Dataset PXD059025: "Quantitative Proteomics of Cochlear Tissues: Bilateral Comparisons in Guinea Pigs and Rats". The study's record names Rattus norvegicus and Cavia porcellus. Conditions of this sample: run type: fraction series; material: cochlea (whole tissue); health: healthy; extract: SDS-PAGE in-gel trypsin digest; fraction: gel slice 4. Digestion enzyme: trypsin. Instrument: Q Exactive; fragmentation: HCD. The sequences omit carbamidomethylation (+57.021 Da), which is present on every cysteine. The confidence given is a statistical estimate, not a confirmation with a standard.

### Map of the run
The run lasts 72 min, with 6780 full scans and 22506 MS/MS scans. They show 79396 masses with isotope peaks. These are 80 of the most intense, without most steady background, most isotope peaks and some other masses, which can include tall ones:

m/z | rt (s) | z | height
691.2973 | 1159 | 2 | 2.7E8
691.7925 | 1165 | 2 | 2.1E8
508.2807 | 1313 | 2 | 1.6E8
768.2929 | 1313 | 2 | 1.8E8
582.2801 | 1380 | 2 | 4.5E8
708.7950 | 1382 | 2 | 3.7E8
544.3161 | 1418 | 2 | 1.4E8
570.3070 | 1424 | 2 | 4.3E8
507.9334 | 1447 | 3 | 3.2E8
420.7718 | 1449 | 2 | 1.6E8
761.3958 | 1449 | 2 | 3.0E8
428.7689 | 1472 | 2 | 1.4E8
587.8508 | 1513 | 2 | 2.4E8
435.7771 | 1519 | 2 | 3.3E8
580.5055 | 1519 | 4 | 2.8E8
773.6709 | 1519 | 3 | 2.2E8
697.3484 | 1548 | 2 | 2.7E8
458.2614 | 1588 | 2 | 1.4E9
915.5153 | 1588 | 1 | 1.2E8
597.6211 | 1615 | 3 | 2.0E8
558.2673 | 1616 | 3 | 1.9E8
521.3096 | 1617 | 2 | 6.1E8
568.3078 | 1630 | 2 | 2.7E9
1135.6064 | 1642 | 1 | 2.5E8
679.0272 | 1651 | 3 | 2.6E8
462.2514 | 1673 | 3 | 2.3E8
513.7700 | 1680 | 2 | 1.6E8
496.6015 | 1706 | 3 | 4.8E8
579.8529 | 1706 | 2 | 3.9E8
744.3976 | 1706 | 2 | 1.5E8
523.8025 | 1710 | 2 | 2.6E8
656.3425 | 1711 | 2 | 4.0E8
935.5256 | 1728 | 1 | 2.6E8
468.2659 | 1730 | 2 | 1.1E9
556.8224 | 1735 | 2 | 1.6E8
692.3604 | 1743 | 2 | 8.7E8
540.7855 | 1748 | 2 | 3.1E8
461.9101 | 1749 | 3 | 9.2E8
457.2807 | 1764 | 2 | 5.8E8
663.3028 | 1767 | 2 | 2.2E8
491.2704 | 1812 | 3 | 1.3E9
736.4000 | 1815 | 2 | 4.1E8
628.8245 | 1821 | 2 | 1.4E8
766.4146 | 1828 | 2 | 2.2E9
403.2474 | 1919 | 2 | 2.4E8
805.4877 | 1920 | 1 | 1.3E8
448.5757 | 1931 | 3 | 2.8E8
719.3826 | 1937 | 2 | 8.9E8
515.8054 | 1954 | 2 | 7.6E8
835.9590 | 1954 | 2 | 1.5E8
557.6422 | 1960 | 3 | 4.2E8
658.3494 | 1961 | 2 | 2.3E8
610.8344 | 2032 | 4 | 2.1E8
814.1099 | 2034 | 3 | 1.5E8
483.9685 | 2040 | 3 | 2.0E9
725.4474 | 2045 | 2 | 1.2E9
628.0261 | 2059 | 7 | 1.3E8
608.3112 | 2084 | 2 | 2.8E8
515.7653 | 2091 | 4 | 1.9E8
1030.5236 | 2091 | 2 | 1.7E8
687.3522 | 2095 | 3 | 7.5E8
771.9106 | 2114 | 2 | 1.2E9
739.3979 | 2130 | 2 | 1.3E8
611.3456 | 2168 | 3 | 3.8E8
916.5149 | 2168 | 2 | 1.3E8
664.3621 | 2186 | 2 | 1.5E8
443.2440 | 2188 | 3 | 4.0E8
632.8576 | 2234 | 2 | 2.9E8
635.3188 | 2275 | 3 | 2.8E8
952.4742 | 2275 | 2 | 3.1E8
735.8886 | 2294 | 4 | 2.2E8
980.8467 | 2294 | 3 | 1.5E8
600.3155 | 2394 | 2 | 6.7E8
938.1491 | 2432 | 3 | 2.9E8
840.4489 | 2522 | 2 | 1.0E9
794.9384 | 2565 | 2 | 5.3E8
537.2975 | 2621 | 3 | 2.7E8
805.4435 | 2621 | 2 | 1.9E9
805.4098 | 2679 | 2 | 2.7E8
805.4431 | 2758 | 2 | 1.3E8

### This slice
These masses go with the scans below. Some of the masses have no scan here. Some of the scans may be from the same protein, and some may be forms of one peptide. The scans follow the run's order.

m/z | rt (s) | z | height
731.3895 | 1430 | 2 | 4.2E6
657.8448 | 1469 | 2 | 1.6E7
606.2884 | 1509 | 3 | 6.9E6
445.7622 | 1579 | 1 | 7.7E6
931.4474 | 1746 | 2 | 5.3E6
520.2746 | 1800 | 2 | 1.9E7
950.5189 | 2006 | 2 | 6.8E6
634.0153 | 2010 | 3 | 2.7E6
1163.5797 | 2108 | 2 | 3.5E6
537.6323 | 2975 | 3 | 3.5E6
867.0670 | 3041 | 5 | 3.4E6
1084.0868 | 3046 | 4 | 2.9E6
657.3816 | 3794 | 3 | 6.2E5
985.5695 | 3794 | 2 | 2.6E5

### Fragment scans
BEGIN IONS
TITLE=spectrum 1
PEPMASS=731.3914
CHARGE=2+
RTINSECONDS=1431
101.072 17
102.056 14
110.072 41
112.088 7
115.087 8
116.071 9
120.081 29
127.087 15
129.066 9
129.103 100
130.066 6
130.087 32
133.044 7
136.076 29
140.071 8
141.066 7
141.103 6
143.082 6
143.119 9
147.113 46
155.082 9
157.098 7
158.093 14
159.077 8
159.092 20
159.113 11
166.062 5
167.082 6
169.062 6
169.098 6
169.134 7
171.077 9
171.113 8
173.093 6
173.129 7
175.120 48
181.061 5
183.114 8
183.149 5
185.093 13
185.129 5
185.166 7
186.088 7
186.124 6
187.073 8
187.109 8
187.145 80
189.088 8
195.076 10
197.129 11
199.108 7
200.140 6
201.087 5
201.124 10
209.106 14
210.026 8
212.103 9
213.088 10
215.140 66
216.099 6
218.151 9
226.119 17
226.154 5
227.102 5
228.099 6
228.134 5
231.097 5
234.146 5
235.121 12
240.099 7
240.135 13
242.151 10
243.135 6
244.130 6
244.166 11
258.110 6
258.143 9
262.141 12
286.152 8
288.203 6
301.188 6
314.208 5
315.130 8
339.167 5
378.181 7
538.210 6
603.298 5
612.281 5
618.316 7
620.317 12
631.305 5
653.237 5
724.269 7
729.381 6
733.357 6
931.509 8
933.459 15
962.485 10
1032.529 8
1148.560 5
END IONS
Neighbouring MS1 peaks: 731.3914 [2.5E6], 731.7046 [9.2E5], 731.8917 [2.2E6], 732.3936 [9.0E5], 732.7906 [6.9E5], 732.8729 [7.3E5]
Candidate sequences: {"TLVWSEKEQVDK": "99%"}
Annotated peaks: 101.072 Q immonium | 102.056 E immonium | 129.103 y1-H2O+ | 130.087 y1-NH3+ | 147.113 y1+ | 159.092 W immonium | 187.145 a2+ | 197.129 b2-H2O+ | 215.140 b2+ | 244.130 y2-H2O+ | 262.141 y2+ | 314.208 b3+ | 618.316 y5+ | 729.381 y6-NH3+ | 962.485 y8+ | 1148.560 y9+

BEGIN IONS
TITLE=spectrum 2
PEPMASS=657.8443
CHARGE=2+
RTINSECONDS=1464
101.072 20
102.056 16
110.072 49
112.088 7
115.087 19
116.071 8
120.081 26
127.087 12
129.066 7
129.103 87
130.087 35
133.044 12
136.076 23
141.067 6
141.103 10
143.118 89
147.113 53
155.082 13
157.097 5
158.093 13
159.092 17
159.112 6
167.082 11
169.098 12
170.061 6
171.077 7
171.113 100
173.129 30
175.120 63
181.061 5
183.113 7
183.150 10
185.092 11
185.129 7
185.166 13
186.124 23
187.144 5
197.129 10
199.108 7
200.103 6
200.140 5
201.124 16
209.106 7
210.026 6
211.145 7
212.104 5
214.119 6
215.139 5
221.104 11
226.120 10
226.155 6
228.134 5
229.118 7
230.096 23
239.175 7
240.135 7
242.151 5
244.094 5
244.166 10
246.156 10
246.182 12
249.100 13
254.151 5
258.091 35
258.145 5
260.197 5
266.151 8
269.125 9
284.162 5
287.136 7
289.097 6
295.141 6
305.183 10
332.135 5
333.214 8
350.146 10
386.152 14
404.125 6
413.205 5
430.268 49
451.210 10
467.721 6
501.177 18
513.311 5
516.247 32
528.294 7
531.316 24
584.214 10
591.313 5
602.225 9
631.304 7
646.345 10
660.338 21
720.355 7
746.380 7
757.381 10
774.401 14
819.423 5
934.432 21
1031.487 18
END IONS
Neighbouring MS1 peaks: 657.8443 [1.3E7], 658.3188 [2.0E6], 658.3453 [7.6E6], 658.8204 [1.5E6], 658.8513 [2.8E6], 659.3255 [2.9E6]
Candidate sequences: {"AVLPCQDTPSVK": "99%"}
Annotated peaks: 101.072 Q immonium | 129.103 y1-H2O+ | 130.087 y1-NH3+ | 133.044 C(cam) immonium | 143.118 a2+ | 147.113 y1+ | 171.113 b2+ | 246.182 y2+ | 266.151 int. PSV-H2O | 284.162 int. PSV | 333.214 y3+ | 386.152 int. PCQ | 404.125 int. CQD | 430.268 y4+ | 467.721 y8++ | 501.177 int. PCQD | 516.247 y9++ | 531.316 y5+ | 602.225 int. PCQDT | 646.345 y6+ | 757.381 y7-NH3+ | 774.401 y7+ | 934.432 y8+ | 1031.487 y9+

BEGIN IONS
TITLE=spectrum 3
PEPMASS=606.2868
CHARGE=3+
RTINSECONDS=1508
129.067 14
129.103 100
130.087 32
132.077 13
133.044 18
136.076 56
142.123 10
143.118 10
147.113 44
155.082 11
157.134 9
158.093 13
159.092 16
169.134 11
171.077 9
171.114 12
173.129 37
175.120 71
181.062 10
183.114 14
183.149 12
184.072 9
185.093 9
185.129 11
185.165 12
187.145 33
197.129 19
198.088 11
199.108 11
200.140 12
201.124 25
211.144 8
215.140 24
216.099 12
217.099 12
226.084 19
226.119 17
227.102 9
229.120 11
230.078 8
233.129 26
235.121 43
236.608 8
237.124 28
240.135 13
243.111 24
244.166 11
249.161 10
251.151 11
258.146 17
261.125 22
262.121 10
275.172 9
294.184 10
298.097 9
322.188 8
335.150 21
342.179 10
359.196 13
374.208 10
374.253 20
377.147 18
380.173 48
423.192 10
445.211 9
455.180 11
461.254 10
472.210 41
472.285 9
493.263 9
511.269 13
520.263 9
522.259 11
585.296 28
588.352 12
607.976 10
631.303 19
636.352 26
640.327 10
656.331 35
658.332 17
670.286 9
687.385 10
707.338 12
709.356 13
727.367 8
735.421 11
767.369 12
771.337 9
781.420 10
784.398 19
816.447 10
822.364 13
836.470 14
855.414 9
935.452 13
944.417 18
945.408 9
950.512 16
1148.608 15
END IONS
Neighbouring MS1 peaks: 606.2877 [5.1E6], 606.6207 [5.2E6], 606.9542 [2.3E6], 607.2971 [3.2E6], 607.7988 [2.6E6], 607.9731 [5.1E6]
Candidate sequences: {"HPYLFSQCQAIHCR": "99%"}
Annotated peaks: 133.044 C(cam) immonium | 136.076 Y immonium | 158.093 y1-NH3+ | 175.120 y1+ | 235.121 b2+ | 236.608 y3++ | 322.188 int. AIH | 335.150 y2+ | 374.208 int. PYL | 380.173 b3-H2O+ | 455.180 y3-NH3+ | 472.210 y3+ | 493.263 b4-H2O+ | 511.269 b4+ | 585.296 y4+ | 640.327 b5-H2O+ | 656.331 y5+ | 658.332 b5+ | 727.367 b6-H2O+ | 767.369 y6-NH3+ | 784.398 y6+ | 855.414 b7-H2O+ | 944.417 y7+

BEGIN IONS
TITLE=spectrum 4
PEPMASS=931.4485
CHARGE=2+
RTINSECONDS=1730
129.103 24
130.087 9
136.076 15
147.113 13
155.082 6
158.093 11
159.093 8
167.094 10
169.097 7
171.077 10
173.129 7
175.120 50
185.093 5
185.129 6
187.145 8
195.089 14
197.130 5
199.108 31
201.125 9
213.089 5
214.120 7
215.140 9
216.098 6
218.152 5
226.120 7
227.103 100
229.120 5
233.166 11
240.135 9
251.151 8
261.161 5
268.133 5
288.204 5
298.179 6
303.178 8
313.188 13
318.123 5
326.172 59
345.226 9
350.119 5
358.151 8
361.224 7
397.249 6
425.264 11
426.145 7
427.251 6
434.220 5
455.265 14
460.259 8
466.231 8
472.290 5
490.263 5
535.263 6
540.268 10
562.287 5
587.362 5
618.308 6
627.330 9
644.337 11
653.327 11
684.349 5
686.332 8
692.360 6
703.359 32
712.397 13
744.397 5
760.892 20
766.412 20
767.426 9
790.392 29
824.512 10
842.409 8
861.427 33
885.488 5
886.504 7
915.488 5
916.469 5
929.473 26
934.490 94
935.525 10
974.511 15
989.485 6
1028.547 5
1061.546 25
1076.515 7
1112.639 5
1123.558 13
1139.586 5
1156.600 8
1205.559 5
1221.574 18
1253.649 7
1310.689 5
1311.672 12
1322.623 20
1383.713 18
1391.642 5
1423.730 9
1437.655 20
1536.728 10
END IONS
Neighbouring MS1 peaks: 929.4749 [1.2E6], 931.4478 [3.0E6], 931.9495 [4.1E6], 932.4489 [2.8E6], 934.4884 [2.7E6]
Candidate sequences: {"PEVVDTCSLASPATVCR": "99%"}
Annotated peaks: 158.093 y1-NH3+ | 175.120 y1+ | 199.108 a2+ | 227.103 b2+ | 298.179 a3+ | 318.123 y2-NH3+ | 326.172 b3+ | 434.220 y3+ | 535.263 y4+ | 540.268 b5+ | 686.332 y6-NH3+ | 703.359 y6+ | 790.392 y7+ | 861.427 y8+ | 974.511 y9+ | 1061.546 y10+ | 1221.574 y11+ | 1322.623 y12+ | 1437.655 y13+ | 1536.728 y14+

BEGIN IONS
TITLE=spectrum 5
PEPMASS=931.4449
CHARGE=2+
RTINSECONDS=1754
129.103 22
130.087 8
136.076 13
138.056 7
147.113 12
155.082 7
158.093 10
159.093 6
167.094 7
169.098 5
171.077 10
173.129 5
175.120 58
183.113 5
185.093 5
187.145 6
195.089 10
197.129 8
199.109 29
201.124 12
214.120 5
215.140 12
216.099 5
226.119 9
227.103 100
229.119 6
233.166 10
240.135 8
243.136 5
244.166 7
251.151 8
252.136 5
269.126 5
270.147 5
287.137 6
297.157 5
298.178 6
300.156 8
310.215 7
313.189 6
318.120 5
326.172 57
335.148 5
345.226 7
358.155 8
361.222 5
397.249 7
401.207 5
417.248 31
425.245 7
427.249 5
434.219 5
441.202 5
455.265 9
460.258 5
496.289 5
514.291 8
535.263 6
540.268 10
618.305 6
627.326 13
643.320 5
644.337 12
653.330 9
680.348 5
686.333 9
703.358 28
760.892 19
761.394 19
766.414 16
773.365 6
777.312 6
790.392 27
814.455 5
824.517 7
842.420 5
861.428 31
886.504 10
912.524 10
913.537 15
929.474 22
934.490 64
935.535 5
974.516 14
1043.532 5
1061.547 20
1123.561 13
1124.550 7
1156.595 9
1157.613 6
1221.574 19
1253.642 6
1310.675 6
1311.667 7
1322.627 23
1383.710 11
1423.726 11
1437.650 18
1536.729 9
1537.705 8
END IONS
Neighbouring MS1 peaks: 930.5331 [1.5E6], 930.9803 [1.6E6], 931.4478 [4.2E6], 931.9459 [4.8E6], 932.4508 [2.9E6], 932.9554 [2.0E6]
Same precursor as scan 4 and at about the same time. The peaks in common include that scan's y7+, y8+, y9+, y10+, y11+, y12+, y13+ and y14+.
Candidate sequences: {"PEVVDTCSLASPATVCR": "99%"}
Annotated peaks: 158.093 y1-NH3+ | 169.098 int. PA | 173.129 int. SL-CO | 175.120 y1+ | 183.113 int. SL-H2O | 185.093 int. SP | 199.109 a2+ | 201.124 int. SL | 227.103 b2+ | 229.119 int. EV | 252.136 int. PAT-H2O | 270.147 int. PAT | 298.178 a3+ | 318.120 y2-NH3+ | 326.172 b3+ | 335.148 y2+ | 397.249 a4+ | 425.245 b4+ | 434.219 y3+ | 535.263 y4+ | 540.268 b5+ | 686.333 y6-NH3+ | 703.358 y6+ | 773.365 y7-NH3+ | 790.392 y7+ | 861.428 y8+ | 974.516 y9+ | 1043.532 y10-H2O+ | 1061.547 y10+ | 1221.574 y11+ | 1322.627 y12+ | 1437.650 y13+ | 1536.729 y14+

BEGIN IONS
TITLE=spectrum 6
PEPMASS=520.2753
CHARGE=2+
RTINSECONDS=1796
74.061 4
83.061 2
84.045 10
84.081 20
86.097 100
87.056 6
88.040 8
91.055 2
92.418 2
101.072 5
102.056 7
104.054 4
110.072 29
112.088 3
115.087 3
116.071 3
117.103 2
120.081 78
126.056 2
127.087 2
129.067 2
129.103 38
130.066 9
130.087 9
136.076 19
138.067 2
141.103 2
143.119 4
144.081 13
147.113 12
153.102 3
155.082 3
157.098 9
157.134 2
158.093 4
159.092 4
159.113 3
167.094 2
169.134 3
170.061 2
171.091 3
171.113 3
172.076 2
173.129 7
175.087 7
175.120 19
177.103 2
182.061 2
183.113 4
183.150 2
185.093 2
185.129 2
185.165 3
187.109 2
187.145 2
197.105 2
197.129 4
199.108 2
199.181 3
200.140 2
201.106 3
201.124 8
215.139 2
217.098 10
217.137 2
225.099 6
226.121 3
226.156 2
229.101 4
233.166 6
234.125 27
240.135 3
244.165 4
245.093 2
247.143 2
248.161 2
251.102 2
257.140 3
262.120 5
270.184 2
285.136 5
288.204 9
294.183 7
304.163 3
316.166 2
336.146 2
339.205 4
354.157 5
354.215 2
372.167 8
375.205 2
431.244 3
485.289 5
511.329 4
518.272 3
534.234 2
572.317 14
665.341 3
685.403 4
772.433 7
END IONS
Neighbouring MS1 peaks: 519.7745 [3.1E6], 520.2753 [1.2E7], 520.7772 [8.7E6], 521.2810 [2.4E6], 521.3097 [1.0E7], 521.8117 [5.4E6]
Candidate sequences: {"NFLFSHFK": "99%"}
Annotated peaks: 84.081 K-NH3 immonium | 86.097 L/I immonium | 87.056 a1+ | 110.072 H immonium | 120.081 F immonium | 129.103 y1-H2O+ | 130.087 y1-NH3+ | 147.113 y1+ | 197.105 int. SH-CO | 225.099 int. SH | 234.125 a2+ | 245.093 b2-NH3+ | 257.140 int. HF-CO | 262.120 b2+ | 285.136 int. HF | 294.183 y2+ | 354.157 int. FSH-H2O | 372.167 int. FSH | 375.205 b3+ | 431.244 y3+ | 518.272 y4+ | 665.341 y5+

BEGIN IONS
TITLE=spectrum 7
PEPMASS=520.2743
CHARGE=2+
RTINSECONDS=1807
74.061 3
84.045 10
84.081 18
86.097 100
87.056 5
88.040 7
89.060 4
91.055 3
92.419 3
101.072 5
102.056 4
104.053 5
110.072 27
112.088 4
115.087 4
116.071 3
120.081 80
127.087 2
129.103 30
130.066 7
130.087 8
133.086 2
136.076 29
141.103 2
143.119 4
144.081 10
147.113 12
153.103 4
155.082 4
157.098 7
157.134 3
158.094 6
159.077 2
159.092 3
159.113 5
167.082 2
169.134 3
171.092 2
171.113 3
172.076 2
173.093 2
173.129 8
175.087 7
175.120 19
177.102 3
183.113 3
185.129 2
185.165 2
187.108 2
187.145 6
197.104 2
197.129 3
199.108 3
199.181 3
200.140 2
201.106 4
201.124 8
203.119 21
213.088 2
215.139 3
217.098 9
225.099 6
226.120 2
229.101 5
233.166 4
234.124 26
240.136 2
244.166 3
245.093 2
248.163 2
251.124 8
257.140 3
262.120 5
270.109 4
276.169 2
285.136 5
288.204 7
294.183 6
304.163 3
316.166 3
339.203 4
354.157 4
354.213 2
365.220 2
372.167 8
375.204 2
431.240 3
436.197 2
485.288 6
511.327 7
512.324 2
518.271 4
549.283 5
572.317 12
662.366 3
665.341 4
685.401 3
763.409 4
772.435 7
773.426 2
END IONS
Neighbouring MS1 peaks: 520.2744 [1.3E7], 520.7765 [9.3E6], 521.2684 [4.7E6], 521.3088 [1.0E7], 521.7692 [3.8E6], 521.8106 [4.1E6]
Same precursor as scan 6 and at about the same time. Shared peaks include that scan's b2+, b3+, y1+, y2+, y3+, y4+ and y5+.
Candidate sequences: {"NFLFSHFK": "99%"}
Annotated peaks: 84.081 K-NH3 immonium | 86.097 L/I immonium | 87.056 a1+ | 110.072 H immonium | 120.081 F immonium | 129.103 y1-H2O+ | 130.087 y1-NH3+ | 147.113 y1+ | 234.124 a2+ | 245.093 b2-NH3+ | 251.124 y4-NH3++ | 262.120 b2+ | 276.169 y2-H2O+ | 294.183 y2+ | 354.157 int. FSH-H2O | 372.167 int. FSH | 375.204 b3+ | 431.240 y3+ | 518.271 y4+ | 665.341 y5+

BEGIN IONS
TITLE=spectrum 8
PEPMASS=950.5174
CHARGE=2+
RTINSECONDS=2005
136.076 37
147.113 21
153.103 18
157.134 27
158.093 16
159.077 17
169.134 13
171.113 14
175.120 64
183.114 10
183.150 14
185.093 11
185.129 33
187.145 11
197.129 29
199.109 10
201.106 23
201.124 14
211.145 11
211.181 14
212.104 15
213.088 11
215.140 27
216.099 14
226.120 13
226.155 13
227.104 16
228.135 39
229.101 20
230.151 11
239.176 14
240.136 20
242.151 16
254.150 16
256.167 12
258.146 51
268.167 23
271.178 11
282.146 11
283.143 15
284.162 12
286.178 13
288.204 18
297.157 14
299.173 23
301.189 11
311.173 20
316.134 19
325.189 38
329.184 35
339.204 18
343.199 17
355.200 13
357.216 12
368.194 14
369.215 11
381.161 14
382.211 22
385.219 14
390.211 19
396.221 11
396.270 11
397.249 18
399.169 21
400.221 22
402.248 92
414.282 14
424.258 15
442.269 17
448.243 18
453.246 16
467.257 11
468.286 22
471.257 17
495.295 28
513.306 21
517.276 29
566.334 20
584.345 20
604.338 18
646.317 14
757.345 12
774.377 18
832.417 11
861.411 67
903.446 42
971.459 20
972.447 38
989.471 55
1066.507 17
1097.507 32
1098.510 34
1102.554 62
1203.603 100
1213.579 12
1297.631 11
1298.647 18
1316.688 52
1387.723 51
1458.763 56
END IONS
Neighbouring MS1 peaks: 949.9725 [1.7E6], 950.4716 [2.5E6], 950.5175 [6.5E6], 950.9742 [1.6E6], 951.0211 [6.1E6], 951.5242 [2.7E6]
Candidate sequences: {"ALTGVAALTIQSQEDNLR": "99%"}
Annotated peaks: 157.134 a2+ | 158.093 y1-NH3+ | 159.077 int. TG | 175.120 y1+ | 185.129 b2+ | 187.145 int. LT-CO | 197.129 int. LT-H2O | 215.140 int. LT | 216.099 int. QS | 228.135 int. NL | 240.136 int. TGV-H2O | 242.151 int. IQ | 256.167 int. AAL | 258.146 int. TGV | 268.167 b3-H2O+ | 271.178 y2-NH3+ | 286.178 b3+ | 288.204 y2+ | 299.173 int. GVAA | 311.173 int. IQS-H2O | 325.189 b4-H2O+ | 329.184 int. IQS | 343.199 b4+ | 357.216 int. AALT | 385.219 y3-NH3+ | 402.248 y3+ | 424.258 b5-H2O+ | 442.269 b5+ | 495.295 b6-H2O+ | 513.306 b6+ | 517.276 y4+ | 566.334 b7-H2O+ | 584.345 b7+ | 646.317 y5+ | 757.345 y6-NH3+ | 774.377 y6+ | 861.411 y7+ | 971.459 y8-H2O+ | 972.447 y8-NH3+ | 989.471 y8+ | 1102.554 y9+ | 1203.603 y10+ | 1316.688 y11+ | 1387.723 y12+ | 1458.763 y13+
Probable co-eluting peptide: AVPMSTVFYPSDGVATEK [z=2] - 147.113 y1+ | 171.113 b2+ | 448.243 y4+ | 604.338 y6+ | 903.446 y9+ | 1066.507 y10+ | 1213.579 y11+

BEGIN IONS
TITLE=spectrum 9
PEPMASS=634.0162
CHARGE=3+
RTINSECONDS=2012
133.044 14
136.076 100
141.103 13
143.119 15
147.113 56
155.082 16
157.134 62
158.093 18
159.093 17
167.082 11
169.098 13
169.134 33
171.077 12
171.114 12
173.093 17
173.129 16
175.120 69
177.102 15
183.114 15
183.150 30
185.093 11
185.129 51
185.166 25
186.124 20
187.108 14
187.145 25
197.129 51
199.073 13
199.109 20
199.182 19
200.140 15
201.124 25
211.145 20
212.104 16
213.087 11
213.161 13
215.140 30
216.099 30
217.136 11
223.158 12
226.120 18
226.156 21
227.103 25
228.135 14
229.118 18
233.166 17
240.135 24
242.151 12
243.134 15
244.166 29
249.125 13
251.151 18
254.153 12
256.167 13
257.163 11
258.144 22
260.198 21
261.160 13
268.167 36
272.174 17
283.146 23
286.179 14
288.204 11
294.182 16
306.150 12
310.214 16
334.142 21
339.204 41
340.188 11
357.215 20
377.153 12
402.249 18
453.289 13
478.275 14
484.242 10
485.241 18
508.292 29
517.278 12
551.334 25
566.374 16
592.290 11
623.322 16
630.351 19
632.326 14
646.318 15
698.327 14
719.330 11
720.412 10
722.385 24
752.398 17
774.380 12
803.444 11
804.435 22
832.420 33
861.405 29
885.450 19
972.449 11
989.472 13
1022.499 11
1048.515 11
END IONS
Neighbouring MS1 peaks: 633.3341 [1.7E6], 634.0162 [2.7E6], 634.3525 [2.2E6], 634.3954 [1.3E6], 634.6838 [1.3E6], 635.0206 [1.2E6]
Same neutral mass as scan 8, in a different charge state and at about the same time. The peaks in common include that scan's y1+, y2+, y3+, y4+, y5+, y6+, y7+ and y8+.
Candidate sequences: {"ALTGVAALTIQSQEDNLR": "99%"}
Annotated peaks: 157.134 a2+ | 158.093 y1-NH3+ | 175.120 y1+ | 185.129 b2+ | 268.167 b3-H2O+ | 286.179 b3+ | 288.204 y2+ | 402.249 y3+ | 517.278 y4+ | 646.318 y5+ | 774.380 y6+ | 861.405 y7+ | 972.449 y8-NH3+ | 989.472 y8+

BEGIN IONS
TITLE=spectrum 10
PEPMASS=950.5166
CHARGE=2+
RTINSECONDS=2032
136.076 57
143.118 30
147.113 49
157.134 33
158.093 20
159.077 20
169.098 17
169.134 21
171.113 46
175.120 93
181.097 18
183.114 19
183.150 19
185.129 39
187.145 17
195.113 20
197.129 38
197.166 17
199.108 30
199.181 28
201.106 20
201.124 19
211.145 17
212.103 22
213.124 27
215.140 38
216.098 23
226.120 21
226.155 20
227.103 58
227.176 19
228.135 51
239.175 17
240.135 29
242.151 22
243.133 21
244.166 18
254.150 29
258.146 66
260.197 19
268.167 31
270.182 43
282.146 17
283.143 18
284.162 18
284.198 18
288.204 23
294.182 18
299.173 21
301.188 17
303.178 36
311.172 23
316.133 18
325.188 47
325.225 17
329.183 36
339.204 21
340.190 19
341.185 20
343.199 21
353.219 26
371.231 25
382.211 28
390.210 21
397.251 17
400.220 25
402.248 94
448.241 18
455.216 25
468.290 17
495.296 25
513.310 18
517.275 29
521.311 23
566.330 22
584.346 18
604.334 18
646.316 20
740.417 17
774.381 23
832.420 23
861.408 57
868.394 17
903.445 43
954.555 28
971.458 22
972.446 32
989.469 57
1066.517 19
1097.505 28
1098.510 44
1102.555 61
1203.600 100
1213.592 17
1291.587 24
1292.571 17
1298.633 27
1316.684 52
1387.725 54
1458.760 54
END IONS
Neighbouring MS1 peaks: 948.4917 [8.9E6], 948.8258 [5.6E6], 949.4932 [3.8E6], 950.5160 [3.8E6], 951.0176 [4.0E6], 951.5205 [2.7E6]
Same precursor as scan 8 and at about the same time. The peaks in common include scan 8's y6+, y7+, y8+, y9+, y10+, y11+, y12+ and y13+.
Candidate sequences: {"ALTGVAALTIQSQEDNLR": "99%"}
Annotated peaks: 157.134 a2+ | 158.093 y1-NH3+ | 175.120 y1+ | 185.129 b2+ | 228.135 int. GVA | 240.135 int. TGV-H2O | 242.151 int. VAA | 258.146 int. TGV | 268.167 b3-H2O+ | 288.204 y2+ | 299.173 int. GVAA | 311.172 int. IQS-H2O | 325.188 b4-H2O+ | 329.183 int. IQS | 343.199 b4+ | 371.231 int. LTGV | 402.248 y3+ | 495.296 b6-H2O+ | 513.310 b6+ | 517.275 y4+ | 566.330 b7-H2O+ | 584.346 b7+ | 646.316 y5+ | 774.381 y6+ | 861.408 y7+ | 971.458 y8-H2O+ | 972.446 y8-NH3+ | 989.469 y8+ | 1102.555 y9+ | 1203.600 y10+ | 1316.684 y11+ | 1387.725 y12+ | 1458.760 y13+

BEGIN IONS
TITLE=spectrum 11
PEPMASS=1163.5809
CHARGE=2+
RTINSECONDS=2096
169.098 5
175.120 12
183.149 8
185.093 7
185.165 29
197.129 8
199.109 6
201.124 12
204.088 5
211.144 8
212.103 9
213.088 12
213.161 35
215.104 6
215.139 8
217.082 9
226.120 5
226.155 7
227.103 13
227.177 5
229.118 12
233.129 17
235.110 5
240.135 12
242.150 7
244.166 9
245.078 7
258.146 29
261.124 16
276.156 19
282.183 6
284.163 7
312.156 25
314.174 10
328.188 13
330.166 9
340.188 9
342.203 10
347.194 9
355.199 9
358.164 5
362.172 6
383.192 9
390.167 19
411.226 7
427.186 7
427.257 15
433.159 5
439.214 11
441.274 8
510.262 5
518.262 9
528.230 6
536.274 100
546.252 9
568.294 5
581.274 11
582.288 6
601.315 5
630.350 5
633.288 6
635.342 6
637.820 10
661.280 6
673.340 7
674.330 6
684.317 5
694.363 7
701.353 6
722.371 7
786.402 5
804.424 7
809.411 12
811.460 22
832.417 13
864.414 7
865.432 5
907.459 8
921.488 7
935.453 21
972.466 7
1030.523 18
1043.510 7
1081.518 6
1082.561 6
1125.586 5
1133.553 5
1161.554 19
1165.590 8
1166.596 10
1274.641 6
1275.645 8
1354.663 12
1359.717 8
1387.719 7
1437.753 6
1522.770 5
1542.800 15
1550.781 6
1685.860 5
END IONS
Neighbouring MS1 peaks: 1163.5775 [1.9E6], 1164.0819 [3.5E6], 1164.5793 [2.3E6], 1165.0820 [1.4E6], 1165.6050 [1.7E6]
Candidate sequences: {"LVVDLTDTDPDVAYSSVPYEK": "98%"}
Annotated peaks: 185.165 a2+ | 213.161 b2+ | 258.146 y2-H2O+ | 276.156 y2+ | 284.163 int. SVP | 312.156 int. PDV | 314.174 int. VVD | 328.188 int. VDL | 330.166 int. DLT | 383.192 int. PDVA | 390.167 int. PYE | 427.186 int. DPDV | 427.257 b4+ | 433.159 int. TDTD | 439.214 y3+ | 518.262 y4-H2O+ | 536.274 y4+ | 633.288 int. PDVAYS | 635.342 y5+ | 722.371 y6+ | 809.411 y7+ | 972.466 y8+ | 1043.510 y9+ | 1354.663 b13+

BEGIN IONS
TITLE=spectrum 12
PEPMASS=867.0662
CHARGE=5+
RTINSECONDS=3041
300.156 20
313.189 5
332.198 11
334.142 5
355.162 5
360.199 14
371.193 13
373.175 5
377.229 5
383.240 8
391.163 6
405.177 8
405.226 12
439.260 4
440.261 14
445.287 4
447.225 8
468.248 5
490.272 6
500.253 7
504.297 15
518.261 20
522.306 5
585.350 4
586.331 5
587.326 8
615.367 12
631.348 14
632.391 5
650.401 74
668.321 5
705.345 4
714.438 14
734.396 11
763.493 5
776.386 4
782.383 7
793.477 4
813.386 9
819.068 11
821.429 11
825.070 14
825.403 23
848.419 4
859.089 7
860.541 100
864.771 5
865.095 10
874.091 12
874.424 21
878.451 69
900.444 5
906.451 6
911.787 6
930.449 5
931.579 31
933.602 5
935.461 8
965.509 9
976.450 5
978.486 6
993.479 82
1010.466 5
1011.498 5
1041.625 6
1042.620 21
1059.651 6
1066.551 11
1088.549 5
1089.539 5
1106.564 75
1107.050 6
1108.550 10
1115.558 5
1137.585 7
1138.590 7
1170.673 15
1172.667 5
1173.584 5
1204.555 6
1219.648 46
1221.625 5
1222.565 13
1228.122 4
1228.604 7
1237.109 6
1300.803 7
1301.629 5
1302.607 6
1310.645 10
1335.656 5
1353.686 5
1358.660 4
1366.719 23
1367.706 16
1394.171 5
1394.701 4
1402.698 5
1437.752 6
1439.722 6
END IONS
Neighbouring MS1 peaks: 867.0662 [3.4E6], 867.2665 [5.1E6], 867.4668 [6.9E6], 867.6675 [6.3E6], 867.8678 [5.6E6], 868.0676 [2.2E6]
Candidate sequences: {"EKDLNTFSATDLKDLSSHQVNEFLAQVLQQAPLPLGHVK": "90%"}
Annotated peaks: 313.189 int. LAQ | 332.198 int. FLA | 355.162 b3-H2O+ | 373.175 b3+ | 383.240 y3+ | 391.163 int. NEF | 405.226 int. PLGH | 440.261 y4+ | 468.248 b4-H2O+ | 504.297 int. PLGHV | 615.367 int. PLPLGH | 650.401 y6+ | 668.321 b12++ | 763.493 y7+ | 825.070 b22+++ | 825.403 b22+++ 13C | 848.419 b7+ | 860.541 y8+ | 874.091 b23+++ | 874.424 b23+++ 13C | 911.787 b24+++ | 931.579 y9+ | 935.461 b8+ | 993.479 b18-NH3++ | 1042.620 y10-NH3+ | 1059.651 y10+ | 1089.539 b10-H2O+ | 1106.564 b20-H2O++ | 1107.050 b20-NH3++ | 1115.558 b20++ | 1170.673 y11-NH3+ | 1204.555 b11-H2O+ | 1222.565 b11+ | 1228.604 b22-NH3++ | 1237.109 b22++ | 1301.629 b23-H2O++ | 1310.645 b23++ | 1335.656 b12+ | 1358.660 b24-NH3++ | 1394.171 b25-NH3++ | 1402.698 b25++

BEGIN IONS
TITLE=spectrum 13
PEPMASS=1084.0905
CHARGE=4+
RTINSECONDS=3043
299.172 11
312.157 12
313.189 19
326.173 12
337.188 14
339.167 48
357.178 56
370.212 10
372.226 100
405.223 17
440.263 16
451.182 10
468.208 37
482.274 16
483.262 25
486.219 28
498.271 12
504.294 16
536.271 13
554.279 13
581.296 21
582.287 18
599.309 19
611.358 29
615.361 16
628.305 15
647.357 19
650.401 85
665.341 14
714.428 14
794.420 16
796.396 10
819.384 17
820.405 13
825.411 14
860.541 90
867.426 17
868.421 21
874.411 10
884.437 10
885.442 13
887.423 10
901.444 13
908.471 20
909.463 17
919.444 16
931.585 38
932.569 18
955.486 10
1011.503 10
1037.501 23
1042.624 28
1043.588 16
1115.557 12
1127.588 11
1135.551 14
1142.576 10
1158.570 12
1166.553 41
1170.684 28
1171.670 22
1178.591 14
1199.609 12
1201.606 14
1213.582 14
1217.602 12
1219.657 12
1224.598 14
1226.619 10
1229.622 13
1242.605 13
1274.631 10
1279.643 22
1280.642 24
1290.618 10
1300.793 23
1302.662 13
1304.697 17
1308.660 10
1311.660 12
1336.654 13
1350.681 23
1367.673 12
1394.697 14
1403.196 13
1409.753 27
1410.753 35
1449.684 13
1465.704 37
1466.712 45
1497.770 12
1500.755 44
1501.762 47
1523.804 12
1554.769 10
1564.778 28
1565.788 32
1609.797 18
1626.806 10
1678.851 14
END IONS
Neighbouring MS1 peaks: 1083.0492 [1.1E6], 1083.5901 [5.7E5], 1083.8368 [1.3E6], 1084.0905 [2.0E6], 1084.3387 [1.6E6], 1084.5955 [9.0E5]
Candidate sequences: {"EKDLNTFSATDLKDLSSHQVNEFLAQVLQQAPLPLGHVK isolated at M+2": "35%", "EKDLNTFSATDLKDLSSHQVN(+0.98)EFLAQVLQQAPLPLGHVK isolated at M+1": "20%", "something unlisted": "45%"}
A deamidated peptide is hard to tell from a heavier isotope of the unmodified one.
Annotated peaks for the leading candidate: 440.263 y4+ | 554.279 b10++ | 582.287 b5-H2O+ | 650.401 y6+ | 860.541 y8+ | 931.585 y9+ | 1042.624 y10-NH3+ | 1115.557 b20++ | 1170.684 y11-NH3+ | 1300.793 y12+ | 1466.712 b26++

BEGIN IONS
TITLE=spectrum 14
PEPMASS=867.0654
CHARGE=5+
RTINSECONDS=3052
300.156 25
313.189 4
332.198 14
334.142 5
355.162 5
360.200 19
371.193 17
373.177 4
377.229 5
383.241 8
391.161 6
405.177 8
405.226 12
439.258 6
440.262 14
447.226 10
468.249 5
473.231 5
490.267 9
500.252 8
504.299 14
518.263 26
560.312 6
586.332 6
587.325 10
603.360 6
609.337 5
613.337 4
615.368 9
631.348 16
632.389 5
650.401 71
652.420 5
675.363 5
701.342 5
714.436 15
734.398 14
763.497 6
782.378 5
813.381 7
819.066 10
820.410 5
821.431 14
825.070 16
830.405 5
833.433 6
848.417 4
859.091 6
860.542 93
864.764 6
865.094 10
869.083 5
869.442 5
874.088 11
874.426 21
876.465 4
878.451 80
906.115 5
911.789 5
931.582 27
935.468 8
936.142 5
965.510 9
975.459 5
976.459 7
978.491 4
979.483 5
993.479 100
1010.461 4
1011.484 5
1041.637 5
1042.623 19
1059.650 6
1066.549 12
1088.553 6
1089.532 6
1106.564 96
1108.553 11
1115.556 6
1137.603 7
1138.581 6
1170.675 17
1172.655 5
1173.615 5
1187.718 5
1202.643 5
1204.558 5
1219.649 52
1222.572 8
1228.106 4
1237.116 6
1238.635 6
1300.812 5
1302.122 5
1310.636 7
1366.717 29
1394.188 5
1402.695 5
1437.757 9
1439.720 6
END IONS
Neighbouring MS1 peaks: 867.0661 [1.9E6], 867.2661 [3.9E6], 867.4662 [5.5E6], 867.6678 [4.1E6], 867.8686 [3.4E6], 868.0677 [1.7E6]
The same precursor as scan 12 and at about the same time. Recurring here: scan 12's b25++, y3+, y4+, y6+, y7+, y8+, y9+ and y10+.
Candidate sequences: {"EKDLNTFSATDLKDLSSHQVNEFLAQVLQQAPLPLGHVK": "90%"}
Annotated peaks: 313.189 int. LAQ | 332.198 int. FLA | 355.162 b3-H2O+ | 373.177 b3+ | 383.241 y3+ | 391.161 int. NEF | 405.226 int. PLGH | 440.262 y4+ | 468.249 b4-H2O+ | 504.299 int. PLGHV | 615.368 int. PLPLGH | 650.401 y6+ | 701.342 b6+ | 763.497 y7+ | 825.070 b22+++ | 830.405 b7-H2O+ | 848.417 b7+ | 860.542 y8+ | 874.088 b23+++ | 874.426 b23+++ 13C | 911.789 b24+++ | 931.582 y9+ | 935.468 b25+++ | 993.479 b18-NH3++ | 1042.623 y10-NH3+ | 1059.650 y10+ | 1089.532 b10-H2O+ | 1106.564 b20-H2O++ | 1115.556 b20++ | 1170.675 y11-NH3+ | 1204.558 b11-H2O+ | 1222.572 b11+ | 1228.106 b22-H2O++ | 1237.116 b22++ | 1302.122 b23-NH3++ | 1310.636 b23++ | 1394.188 b25-NH3++ | 1402.695 b25++

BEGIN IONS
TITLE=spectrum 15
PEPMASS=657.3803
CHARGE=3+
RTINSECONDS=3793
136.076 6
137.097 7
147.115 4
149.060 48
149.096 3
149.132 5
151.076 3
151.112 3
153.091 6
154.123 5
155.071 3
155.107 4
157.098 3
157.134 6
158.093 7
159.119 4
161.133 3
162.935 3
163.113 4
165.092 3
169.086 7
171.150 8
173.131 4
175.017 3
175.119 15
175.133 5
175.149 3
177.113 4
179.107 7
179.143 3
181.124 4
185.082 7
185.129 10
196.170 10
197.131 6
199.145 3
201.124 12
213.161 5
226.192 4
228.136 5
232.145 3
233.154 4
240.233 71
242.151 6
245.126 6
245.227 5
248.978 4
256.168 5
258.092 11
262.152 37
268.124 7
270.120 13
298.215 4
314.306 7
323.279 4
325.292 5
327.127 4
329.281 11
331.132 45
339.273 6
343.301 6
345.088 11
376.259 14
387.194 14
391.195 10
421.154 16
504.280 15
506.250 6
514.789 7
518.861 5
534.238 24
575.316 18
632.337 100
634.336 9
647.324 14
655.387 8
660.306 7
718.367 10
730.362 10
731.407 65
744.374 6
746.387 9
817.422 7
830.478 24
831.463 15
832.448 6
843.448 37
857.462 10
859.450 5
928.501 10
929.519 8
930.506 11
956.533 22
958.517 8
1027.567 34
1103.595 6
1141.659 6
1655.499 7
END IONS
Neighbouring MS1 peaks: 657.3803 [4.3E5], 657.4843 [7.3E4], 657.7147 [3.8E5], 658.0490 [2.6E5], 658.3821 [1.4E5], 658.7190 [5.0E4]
Candidate sequences: {"VPIPCYLIALVVGALESR": "99%"}
Annotated peaks: 136.076 Y immonium | 158.093 y1-NH3+ | 175.119 y1+ | 197.131 b2+ | 228.136 int. VGA | 242.151 int. GAL | 245.126 y2-NH3+ | 256.168 int. VVG | 262.152 y2+ | 298.215 int. LIA | 391.195 y3+ | 421.154 int. PCY | 504.280 y4+ | 534.238 int. IPCY | 575.316 y5+ | 632.337 y6+ | 647.324 int. PCYLI | 718.367 int. PCYLIA | 730.362 b6+ | 731.407 y7+ | 744.374 int. PIPCYL | 830.478 y8+ | 843.448 b7+ | 956.533 b8+ | 1027.567 b9+

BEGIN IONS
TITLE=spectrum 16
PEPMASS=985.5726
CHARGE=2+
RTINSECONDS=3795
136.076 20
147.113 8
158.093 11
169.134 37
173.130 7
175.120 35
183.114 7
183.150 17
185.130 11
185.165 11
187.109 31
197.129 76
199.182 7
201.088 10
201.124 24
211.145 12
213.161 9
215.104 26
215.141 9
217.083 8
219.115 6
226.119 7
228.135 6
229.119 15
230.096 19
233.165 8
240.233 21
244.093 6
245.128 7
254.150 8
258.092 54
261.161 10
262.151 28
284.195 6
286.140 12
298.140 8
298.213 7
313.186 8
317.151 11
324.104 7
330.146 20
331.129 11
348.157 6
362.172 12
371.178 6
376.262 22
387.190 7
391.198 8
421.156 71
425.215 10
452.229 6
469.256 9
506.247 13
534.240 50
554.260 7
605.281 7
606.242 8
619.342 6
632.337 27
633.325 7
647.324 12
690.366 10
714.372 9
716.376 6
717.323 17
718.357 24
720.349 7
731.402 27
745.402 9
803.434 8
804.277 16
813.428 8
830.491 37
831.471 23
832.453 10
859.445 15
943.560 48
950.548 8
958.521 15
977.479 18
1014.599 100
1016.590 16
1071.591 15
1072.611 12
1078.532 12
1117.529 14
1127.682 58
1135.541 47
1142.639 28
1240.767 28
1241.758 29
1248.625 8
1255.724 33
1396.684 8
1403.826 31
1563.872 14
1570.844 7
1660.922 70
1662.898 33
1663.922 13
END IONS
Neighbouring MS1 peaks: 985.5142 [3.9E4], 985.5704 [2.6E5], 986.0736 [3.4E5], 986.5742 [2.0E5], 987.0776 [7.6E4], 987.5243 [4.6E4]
The same neutral mass as scan 15, in a different charge state and at about the same time. The peaks in common include that scan's b2+, y1+, y2+, y3+, y6+ and y7+.
Candidate sequences: {"VPIPCYLIALVVGALESR": "99%"}
Annotated peaks: 136.076 Y immonium | 158.093 y1-NH3+ | 169.134 a2+ | 175.120 y1+ | 197.129 b2+ | 228.135 int. VGA | 245.128 y2-NH3+ | 262.151 y2+ | 298.213 int. LIA | 371.178 int. IPC | 391.198 y3+ | 421.156 int. PCY | 534.240 int. IPCY | 632.337 y6+ | 647.324 int. PCYLI | 714.372 y7-NH3+ | 718.357 int. PCYLIA | 731.402 y7+ | 943.560 y9+ | 1014.599 y10+ | 1127.682 y11+ | 1240.767 y12+ | 1403.826 y13+ | 1563.872 y14+ | 1660.922 y15+

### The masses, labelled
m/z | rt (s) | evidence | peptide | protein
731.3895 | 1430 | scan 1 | TLVWSEKEQVDK | LTA4H
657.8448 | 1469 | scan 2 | AVLPCQDTPSVK | LTA4H
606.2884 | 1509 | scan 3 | HPYLFSQCQAIHCR | LTA4H
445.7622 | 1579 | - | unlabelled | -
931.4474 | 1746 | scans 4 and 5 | PEVVDTCSLASPATVCR | LTA4H
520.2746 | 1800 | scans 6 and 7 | NFLFSHFK | LTA4H
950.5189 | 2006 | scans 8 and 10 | ALTGVAALTIQSQEDNLR | LTA4H
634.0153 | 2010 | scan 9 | ALTGVAALTIQSQEDNLR | LTA4H
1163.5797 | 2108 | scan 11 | LVVDLTDTDPDVAYSSVPYEK | LTA4H
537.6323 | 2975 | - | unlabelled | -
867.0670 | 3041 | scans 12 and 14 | EKDLNTFSATDLKDLSSHQVNEFLAQVLQQAPLPLGHVK | LTA4H
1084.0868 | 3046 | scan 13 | EKDLNTFSATDLKDLSSHQVNEFLAQVLQQAPLPLGHVK isolated at M+2 (only a guess) | LTA4H, if the peptide is right
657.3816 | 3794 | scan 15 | VPIPCYLIALVVGALESR | LTA4H
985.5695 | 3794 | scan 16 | VPIPCYLIALVVGALESR | LTA4H

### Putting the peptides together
- Scans 1, 2, 3, 4, 5, 6, 7, 8, 9, 10, 11, 12, 14, 15 and 16: 9 peptides of Leukotriene A(4) hydrolase (LTA4H, H0VMU9). These scans cover residues 2-18, 34-51, 129-154, 196-213, 219-230, 366-386, 427-434 and 481-519 of its 611 residues. Scan 13 may belong here too.